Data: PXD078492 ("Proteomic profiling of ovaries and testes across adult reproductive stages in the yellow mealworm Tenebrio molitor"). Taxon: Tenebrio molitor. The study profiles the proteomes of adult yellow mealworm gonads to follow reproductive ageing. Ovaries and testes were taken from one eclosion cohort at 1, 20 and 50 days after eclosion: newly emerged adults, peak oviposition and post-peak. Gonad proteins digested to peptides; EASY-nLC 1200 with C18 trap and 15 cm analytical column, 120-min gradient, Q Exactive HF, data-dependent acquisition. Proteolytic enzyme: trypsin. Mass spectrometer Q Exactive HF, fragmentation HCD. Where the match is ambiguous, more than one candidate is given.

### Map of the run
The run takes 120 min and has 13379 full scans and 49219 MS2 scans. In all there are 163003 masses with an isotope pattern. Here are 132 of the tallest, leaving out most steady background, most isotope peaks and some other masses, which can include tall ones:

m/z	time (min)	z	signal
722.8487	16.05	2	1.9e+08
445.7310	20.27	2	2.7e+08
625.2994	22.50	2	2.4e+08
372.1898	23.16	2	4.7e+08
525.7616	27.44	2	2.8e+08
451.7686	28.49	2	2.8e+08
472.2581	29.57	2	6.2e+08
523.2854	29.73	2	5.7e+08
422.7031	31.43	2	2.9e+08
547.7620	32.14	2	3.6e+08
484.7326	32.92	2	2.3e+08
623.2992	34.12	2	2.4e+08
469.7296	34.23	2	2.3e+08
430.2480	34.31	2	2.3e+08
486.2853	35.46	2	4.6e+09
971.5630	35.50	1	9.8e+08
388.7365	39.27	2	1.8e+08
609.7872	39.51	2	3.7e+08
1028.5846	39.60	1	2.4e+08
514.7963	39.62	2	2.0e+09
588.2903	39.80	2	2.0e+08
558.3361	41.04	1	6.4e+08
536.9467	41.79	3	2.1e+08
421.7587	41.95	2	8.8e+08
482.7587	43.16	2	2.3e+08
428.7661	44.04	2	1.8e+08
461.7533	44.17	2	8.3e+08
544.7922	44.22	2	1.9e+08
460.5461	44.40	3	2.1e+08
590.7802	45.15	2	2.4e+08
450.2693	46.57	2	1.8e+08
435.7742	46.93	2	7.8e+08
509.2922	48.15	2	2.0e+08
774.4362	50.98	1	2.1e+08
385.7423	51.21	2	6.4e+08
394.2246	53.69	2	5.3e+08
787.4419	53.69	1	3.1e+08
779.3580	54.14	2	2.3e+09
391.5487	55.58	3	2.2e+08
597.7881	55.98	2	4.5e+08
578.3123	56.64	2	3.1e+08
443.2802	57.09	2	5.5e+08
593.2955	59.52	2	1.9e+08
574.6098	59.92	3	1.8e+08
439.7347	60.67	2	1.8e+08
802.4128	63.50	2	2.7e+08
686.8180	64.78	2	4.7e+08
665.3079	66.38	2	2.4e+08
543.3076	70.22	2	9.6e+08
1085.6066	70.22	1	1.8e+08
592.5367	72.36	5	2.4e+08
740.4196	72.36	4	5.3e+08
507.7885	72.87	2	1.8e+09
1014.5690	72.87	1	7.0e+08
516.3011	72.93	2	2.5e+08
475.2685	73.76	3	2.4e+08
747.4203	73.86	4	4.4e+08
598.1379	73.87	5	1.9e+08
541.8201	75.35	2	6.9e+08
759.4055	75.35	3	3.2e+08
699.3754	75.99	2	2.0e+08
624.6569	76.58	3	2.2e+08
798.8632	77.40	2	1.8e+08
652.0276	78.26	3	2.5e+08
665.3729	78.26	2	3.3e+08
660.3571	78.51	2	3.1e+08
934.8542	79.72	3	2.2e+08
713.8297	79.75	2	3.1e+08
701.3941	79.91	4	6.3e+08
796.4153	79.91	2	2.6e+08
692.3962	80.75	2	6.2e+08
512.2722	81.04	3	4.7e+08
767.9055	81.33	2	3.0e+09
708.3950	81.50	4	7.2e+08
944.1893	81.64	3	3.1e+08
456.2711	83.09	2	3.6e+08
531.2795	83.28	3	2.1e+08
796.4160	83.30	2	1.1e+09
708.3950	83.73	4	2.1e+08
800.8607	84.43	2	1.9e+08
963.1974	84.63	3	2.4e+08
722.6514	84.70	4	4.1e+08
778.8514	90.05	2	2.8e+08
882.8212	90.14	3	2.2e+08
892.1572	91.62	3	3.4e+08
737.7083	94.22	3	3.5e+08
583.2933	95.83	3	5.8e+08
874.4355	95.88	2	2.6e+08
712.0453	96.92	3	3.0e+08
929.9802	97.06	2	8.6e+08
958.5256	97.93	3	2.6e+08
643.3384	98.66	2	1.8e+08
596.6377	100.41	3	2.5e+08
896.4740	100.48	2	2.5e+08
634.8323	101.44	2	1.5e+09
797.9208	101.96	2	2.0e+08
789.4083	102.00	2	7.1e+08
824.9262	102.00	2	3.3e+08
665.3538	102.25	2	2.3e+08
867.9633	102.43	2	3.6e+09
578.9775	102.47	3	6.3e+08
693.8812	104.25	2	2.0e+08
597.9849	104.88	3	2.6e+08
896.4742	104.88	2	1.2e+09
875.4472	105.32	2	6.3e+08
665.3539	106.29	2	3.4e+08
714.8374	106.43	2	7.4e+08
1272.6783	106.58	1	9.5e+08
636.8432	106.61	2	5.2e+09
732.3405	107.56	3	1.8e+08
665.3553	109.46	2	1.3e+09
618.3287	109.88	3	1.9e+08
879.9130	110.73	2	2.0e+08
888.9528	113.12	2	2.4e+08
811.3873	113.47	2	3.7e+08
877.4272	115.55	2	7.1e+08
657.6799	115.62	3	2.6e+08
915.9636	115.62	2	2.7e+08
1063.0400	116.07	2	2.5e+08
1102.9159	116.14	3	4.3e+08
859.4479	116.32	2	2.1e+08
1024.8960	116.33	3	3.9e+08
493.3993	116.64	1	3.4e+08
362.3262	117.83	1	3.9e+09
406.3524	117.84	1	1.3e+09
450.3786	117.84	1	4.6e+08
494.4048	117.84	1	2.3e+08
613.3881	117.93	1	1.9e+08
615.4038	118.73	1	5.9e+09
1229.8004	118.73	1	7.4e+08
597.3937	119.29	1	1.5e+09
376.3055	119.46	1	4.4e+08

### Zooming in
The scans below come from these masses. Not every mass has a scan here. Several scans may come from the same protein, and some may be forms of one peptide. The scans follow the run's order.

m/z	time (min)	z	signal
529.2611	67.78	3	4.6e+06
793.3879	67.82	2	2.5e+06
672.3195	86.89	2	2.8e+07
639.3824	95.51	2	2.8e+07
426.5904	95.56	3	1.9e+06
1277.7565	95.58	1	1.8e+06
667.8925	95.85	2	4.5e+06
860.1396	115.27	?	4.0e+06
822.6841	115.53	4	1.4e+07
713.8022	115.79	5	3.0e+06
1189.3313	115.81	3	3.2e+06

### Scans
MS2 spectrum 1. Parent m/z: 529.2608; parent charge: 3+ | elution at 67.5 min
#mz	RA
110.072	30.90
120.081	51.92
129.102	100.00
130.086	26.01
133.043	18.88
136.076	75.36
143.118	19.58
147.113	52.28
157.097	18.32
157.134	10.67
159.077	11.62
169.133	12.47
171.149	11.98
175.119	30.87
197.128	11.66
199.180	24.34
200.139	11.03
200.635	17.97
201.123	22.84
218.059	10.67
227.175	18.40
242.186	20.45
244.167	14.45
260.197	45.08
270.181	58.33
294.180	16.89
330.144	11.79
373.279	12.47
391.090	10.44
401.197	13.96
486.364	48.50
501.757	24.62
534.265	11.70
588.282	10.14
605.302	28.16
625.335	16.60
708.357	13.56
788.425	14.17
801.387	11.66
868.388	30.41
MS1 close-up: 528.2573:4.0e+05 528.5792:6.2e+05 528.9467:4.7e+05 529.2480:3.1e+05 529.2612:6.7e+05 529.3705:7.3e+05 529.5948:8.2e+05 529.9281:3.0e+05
ID: NKQYAIC(+57.02)DDALFK (99%)
Labelled peaks: 147.113 (y1), 294.180 (y2), 708.357 (y6), 868.388 (y7), 534.265 (b4), 605.302 (b5), 129.102 (y1-H2O), 130.086 (y1-NH3), 588.282 (b5-NH3), 391.090 (int. C(+57.02)DD), 120.081 (imm F), 133.043 (imm C(cam)), 136.076 (imm Y)

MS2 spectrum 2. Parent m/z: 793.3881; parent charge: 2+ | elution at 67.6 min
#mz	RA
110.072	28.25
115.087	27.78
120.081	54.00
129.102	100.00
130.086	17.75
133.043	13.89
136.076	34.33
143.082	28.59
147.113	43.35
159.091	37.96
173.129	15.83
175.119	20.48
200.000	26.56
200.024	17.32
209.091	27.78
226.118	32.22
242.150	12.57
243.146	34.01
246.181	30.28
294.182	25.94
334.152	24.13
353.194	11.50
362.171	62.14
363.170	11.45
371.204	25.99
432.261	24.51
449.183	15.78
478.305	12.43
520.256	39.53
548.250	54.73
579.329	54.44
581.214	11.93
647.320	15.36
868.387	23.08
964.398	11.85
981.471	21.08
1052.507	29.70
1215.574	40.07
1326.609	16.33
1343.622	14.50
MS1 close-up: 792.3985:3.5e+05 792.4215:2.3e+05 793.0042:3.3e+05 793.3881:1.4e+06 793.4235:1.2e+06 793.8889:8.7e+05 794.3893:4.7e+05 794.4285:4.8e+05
Same neutral mass as scan 1, in a different charge state and at about the same time. Shared peaks include scan 1's y1, y2 and y7.
ID: NKQYAIC(+57.02)DDALFK (99%)
Labelled peaks: 147.113 (y1), 294.182 (y2), 478.305 (y4), 868.387 (y7), 981.471 (y8), 1052.507 (y9), 1215.574 (y10), 1343.622 (y11), 243.146 (b2), 371.204 (b3), 129.102 (y1-H2O), 130.086 (y1-NH3), 1326.609 (y11-NH3), 226.118 (b2-NH3), 353.194 (b3-H2O), 120.081 (imm F), 133.043 (imm C(cam)), 136.076 (imm Y)

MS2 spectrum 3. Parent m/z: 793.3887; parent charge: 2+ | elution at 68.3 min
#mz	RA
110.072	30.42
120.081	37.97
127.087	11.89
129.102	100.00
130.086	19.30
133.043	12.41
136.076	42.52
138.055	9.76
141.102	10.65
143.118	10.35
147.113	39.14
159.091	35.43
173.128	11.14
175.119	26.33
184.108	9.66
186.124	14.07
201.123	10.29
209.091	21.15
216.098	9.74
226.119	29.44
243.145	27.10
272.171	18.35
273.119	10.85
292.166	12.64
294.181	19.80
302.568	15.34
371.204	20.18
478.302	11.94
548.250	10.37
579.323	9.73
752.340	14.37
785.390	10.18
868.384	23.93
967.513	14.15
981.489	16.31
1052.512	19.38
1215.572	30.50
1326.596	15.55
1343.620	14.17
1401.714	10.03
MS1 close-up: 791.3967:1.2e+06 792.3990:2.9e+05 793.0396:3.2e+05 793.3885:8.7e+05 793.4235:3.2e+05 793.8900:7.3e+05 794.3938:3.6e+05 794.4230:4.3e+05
The same precursor as scan 2. Recurring here: that scan's b3, y1, y2, y4, y7, y9, y10 and y11.
ID: NKQYAIC(+57.02)DDALFK (99%)
Labelled peaks: 147.113 (y1), 294.181 (y2), 478.302 (y4), 868.384 (y7), 1052.512 (y9), 1215.572 (y10), 1343.620 (y11), 243.145 (b2), 371.204 (b3), 129.102 (y1-H2O), 130.086 (y1-NH3), 1326.596 (y11-NH3), 226.119 (b2-NH3), 120.081 (imm F), 133.043 (imm C(cam)), 136.076 (imm Y)

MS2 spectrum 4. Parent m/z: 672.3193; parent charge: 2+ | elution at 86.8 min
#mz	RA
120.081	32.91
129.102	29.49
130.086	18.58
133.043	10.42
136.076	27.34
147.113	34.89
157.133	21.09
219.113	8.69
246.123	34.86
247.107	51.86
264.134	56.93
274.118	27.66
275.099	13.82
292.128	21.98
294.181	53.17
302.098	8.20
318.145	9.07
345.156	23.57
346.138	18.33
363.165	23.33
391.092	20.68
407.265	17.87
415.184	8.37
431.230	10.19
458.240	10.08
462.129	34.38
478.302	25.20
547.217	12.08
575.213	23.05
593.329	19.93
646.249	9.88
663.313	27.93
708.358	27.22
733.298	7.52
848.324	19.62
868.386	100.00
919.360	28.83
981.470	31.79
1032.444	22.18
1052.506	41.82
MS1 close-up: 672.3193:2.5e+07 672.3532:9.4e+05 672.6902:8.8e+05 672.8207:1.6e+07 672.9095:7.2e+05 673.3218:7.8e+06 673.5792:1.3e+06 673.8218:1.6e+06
Compared with scan 1, the neutral mass is about 242.14 Da lighter. The peaks in common include scan 1's y1, y2, y6 and y7. Moved by the same mass: scan 1's b4 to 292.128 (b2 here), b5 to 363.165 (b3 here).
ID: QYAIC(+57.02)DDALFK (99%)
Labelled peaks: 147.113 (y1), 294.181 (y2), 407.265 (y3), 478.302 (y4), 593.329 (y5), 708.358 (y6), 868.386 (y7), 981.470 (y8), 1052.506 (y9), 292.128 (b2), 363.165 (b3), 129.102 (y1-H2O), 130.086 (y1-NH3), 274.118 (b2-H2O), 275.099 (b2-NH3), 345.156 (b3-H2O), 346.138 (b3-NH3), 458.240 (b4-H2O), 733.298 (b6-H2O), 848.324 (b7-H2O), 919.360 (b8-H2O), 1032.444 (b9-H2O), 264.134 (a2), 663.313 (p-H2O^2), 302.098 (int. DDA), 391.092 (int. C(+57.02)DD), 415.184 (int. DDAL), 462.129 (int. C(+57.02)DDA), 120.081 (imm F), 133.043 (imm C(cam)), 136.076 (imm Y)

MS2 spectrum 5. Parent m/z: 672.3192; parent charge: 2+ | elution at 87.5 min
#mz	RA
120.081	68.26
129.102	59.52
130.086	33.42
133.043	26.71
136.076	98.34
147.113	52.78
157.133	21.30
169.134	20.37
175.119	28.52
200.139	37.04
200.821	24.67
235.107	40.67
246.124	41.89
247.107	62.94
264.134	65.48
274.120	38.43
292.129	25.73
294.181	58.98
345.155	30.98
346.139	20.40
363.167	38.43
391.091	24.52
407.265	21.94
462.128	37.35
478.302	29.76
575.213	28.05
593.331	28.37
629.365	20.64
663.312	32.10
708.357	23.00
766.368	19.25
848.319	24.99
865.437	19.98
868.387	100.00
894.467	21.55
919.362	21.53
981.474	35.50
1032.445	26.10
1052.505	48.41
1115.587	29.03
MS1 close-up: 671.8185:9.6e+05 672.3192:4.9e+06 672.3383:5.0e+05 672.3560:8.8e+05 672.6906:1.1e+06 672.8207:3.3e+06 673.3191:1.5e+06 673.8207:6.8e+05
The same precursor as scan 4. Recurring here: that scan's y2, y3, y4, y5, y6, y7, y8 and y9.
ID: QYAIC(+57.02)DDALFK (99%)
Labelled peaks: 147.113 (y1), 294.181 (y2), 407.265 (y3), 478.302 (y4), 593.331 (y5), 708.357 (y6), 868.387 (y7), 981.474 (y8), 1052.505 (y9), 292.129 (b2), 363.167 (b3), 129.102 (y1-H2O), 130.086 (y1-NH3), 274.120 (b2-H2O), 345.155 (b3-H2O), 346.139 (b3-NH3), 848.319 (b7-H2O), 919.362 (b8-H2O), 1032.445 (b9-H2O), 264.134 (a2), 663.312 (p-H2O^2), 235.107 (int. YA), 391.091 (int. C(+57.02)DD), 462.128 (int. C(+57.02)DDA), 120.081 (imm F), 133.043 (imm C(cam)), 136.076 (imm Y)

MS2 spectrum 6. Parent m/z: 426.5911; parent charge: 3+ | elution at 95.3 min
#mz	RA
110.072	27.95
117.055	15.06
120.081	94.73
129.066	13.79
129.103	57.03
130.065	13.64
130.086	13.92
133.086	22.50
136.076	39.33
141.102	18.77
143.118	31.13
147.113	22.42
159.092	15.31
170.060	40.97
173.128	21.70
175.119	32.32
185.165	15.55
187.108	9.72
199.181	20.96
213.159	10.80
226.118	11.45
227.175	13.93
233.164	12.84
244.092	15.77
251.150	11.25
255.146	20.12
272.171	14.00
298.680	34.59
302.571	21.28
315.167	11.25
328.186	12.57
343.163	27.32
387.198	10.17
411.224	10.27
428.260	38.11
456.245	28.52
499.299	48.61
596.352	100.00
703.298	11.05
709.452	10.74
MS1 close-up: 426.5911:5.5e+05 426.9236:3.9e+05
ID: GADVIIIPAGVPR (99%)
Labelled peaks: 175.119 (y1), 272.171 (y2), 428.260 (y4), 499.299 (y5), 596.352 (y6), 298.680 (y6^2), 129.066 (b2), 244.092 (b3), 343.163 (b4), 456.245 (b5), 255.146 (y2-NH3), 315.167 (a4), 226.118 (int. PAG), 328.186 (int. DVI)

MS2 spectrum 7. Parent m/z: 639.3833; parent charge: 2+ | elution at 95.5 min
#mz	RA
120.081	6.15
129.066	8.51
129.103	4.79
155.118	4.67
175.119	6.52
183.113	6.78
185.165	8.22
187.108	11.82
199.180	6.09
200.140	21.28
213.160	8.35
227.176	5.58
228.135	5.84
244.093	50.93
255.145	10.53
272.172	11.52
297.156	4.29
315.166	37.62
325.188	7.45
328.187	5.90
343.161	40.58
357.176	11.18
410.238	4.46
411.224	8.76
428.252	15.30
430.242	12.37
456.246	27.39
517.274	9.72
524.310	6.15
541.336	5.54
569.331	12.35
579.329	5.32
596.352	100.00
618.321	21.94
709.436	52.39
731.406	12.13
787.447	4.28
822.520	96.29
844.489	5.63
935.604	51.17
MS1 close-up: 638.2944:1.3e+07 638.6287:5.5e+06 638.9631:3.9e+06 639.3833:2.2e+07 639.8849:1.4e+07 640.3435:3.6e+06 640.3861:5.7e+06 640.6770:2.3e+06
Same neutral mass as scan 6, in a different charge state and at about the same time. Shared peaks include scan 6's b2, b3, b4, b5, y1, y2 and y6.
ID: GADVIIIPAGVPR (99%)
Labelled peaks: 175.119 (y1), 272.172 (y2), 596.352 (y6), 709.436 (y7), 822.520 (y8), 935.604 (y9), 129.066 (b2), 244.093 (b3), 343.161 (b4), 456.246 (b5), 569.331 (b6), 255.145 (y2-NH3), 579.329 (y6-NH3), 315.166 (a4), 428.252 (a5), 541.336 (a6), 185.165 (int. VI-CO), 199.180 (int. II-CO), 213.160 (int. VI), 227.176 (int. II), 228.135 (int. AGV), 325.188 (int. PAGV), 328.187 (int. DVI)

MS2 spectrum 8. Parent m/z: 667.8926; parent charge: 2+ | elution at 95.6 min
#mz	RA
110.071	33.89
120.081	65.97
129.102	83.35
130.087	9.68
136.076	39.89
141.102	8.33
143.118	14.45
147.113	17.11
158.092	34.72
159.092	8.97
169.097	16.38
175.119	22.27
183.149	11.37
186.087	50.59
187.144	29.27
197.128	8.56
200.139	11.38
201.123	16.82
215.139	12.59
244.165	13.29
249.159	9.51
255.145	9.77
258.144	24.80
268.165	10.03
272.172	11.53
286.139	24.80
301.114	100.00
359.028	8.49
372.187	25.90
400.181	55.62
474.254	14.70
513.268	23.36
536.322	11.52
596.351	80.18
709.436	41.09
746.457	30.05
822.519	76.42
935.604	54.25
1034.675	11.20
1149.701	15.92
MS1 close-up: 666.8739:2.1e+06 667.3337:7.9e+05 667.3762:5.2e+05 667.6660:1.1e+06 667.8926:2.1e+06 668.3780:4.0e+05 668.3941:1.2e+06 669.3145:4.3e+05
Compared with scan 7, the neutral mass is about 57.02 Da heavier. Recurring here: scan 7's y1, y2, y6, y7, y8 and y9. Shifted by that mass: scan 7's b2 to 186.087, b3 to 301.114, b4 to 400.181, b5 to 513.268.
ID: (+57.02)-GADVIIIPAGVPR (70%)
Labelled peaks: 175.119 (y1), 272.172 (y2), 596.351 (y6), 709.436 (y7), 822.519 (y8), 935.604 (y9), 1034.675 (y10), 1149.701 (y11), 186.087 (b2), 301.114 (b3), 400.181 (b4), 513.268 (b5), 255.145 (y2-NH3), 158.092 (a2), 372.187 (a4), 141.102 (int. PA-CO), 169.097 (int. PA), 197.128 (int. VP), 286.139 (int. ADV)

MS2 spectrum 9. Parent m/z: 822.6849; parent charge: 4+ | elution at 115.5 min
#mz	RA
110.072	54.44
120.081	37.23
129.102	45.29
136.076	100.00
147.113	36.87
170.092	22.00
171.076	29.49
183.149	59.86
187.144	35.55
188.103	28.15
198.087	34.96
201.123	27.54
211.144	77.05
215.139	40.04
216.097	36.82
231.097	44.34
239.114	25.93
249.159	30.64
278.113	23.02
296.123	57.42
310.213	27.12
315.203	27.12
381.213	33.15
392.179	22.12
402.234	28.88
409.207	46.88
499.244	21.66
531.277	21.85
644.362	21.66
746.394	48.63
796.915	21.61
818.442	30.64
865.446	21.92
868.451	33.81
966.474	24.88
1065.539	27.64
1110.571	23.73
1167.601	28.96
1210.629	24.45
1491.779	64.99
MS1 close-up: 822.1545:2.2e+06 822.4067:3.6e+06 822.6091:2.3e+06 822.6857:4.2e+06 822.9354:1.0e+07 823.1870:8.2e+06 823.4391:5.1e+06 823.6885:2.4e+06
ID: QSPLVTELSLYDIVHTPGVAADLSHIESPAK (90%)
Labelled peaks: 147.113 (y1), 315.203 (y3), 402.234 (y4), 531.277 (y5), 644.362 (y6), 868.451 (y8), 1167.601 (y11), 1491.779 (y15), 746.394 (y15^2), 796.915 (y16^2), 865.446 (y17^2), 1110.571 (y21^2), 216.097 (b2), 1210.629 (b23^2), 129.102 (y1-H2O), 201.123 (y2-NH3), 198.087 (b2-H2O), 296.123 (b3-NH3), 409.207 (b4-NH3), 188.103 (a2), 183.149 (int. PL-CO), 211.144 (int. PL), 231.097 (int. TE), 239.114 (int. HT), 310.213 (int. PLV), 392.179 (int. LYD), 110.072 (imm H), 136.076 (imm Y)

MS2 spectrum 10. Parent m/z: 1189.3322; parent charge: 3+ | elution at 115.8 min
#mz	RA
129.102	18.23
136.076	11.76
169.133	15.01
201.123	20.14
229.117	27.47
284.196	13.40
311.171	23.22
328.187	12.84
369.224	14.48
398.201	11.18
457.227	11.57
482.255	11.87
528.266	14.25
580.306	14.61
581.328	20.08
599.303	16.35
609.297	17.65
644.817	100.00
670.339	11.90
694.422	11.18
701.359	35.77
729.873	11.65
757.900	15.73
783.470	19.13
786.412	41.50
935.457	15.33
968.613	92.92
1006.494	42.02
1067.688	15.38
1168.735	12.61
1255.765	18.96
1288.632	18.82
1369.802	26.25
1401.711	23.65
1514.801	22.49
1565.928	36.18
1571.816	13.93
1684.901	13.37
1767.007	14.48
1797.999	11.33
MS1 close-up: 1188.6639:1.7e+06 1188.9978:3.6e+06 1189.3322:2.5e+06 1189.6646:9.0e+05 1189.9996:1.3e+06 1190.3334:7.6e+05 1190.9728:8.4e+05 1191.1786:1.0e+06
ID: DIVEAAAQHAPNALIGIISNPVNSTVPIAAEVLKK as its M+2 isotope (98%)
Labelled peaks: 968.613 (y9), 1067.688 (y10), 1168.735 (y11), 1255.765 (y12), 1369.802 (y13), 1565.928 (y15), 783.470 (y15^2), 1767.007 (y17), 229.117 (b2), 328.187 (b3), 457.227 (b4), 528.266 (b5), 599.303 (b6), 670.339 (b7), 935.457 (b9), 1006.494 (b10), 609.297 (b12^2), 1288.632 (b13), 644.817 (b13^2), 1401.711 (b14), 701.359 (b14^2), 1514.801 (b15), 757.900 (b15^2), 1571.816 (b16), 786.412 (b16^2), 1684.901 (b17), 1797.999 (b18), 129.102 (y1-H2O), 201.123 (a2), 284.196 (int. LIG), 311.171 (int. NPV), 398.201 (int. SNPV), 581.328 (int. PIAAEV)

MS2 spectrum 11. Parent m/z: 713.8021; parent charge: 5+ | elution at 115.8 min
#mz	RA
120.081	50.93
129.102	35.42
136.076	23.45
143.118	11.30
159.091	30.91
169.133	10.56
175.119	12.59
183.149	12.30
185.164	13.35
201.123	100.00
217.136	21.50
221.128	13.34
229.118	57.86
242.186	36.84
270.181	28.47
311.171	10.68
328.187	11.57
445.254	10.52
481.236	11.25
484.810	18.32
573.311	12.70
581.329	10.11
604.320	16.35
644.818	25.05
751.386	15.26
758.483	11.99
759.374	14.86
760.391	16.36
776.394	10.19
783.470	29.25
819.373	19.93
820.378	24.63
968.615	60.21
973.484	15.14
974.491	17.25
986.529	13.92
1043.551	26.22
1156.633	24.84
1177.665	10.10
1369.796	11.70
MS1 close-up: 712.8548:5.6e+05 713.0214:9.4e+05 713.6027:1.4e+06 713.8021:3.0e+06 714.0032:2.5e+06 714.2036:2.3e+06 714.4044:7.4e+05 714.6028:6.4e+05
ID: DIVEAAAQHAPNALIGIISNPVNSTVPIAAEVLKK as its M+1 isotope (60%)
Labelled peaks: 758.483 (y7), 968.615 (y9), 484.810 (y9^2), 1369.796 (y13), 783.470 (y15^2), 229.118 (b2), 328.187 (b3), 644.818 (b13^2), 129.102 (y1-H2O), 201.123 (a2), 311.171 (int. NPV), 581.329 (int. PIAAEV)

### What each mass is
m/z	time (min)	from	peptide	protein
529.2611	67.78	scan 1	NKQYAIC(+57.02)DDALFK	DM2 domain-containing protein (A0A8J6GZV9)
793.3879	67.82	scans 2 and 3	NKQYAIC(+57.02)DDALFK	DM2 domain-containing protein (A0A8J6GZV9)
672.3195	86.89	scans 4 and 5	QYAIC(+57.02)DDALFK	DM2 domain-containing protein (A0A8J6GZV9)
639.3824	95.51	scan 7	GADVIIIPAGVPR	Malate dehydrogenase, mitochondrial (A0A8J6HL06)
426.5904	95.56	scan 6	GADVIIIPAGVPR	Malate dehydrogenase, mitochondrial (A0A8J6HL06)
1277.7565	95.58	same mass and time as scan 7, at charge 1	GADVIIIPAGVPR	Malate dehydrogenase, mitochondrial (A0A8J6HL06)
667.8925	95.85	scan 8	(+57.02)-GADVIIIPAGVPR (uncertain)	Malate dehydrogenase, mitochondrial (A0A8J6HL06), if the peptide is right
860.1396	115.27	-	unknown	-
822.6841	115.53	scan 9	QSPLVTELSLYDIVHTPGVAADLSHIESPAK	Malate dehydrogenase, mitochondrial (A0A8J6HL06)
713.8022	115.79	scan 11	DIVEAAAQHAPNALIGIISNPVNSTVPIAAEVLKK as its M+1 isotope (uncertain)	Malate dehydrogenase, mitochondrial (A0A8J6HL06), if the peptide is right
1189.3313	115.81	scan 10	DIVEAAAQHAPNALIGIISNPVNSTVPIAAEVLKK as its M+2 isotope	Malate dehydrogenase, mitochondrial (A0A8J6HL06)

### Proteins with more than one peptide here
- Scans 1, 2, 3, 4 and 5: 2 peptides of DM2 domain-containing protein (GEV33_013592, A0A8J6GZV9). These scans cover residues 137-149 of its 171 residues.
- Scans 6, 7, 9 and 10: 3 peptides of Malate dehydrogenase, mitochondrial (GEV33_006539, A0A8J6HL06). These scans cover residues 41-71, 87-99 and 118-152 of its 332 residues. Scans 8 and 11 may belong here too.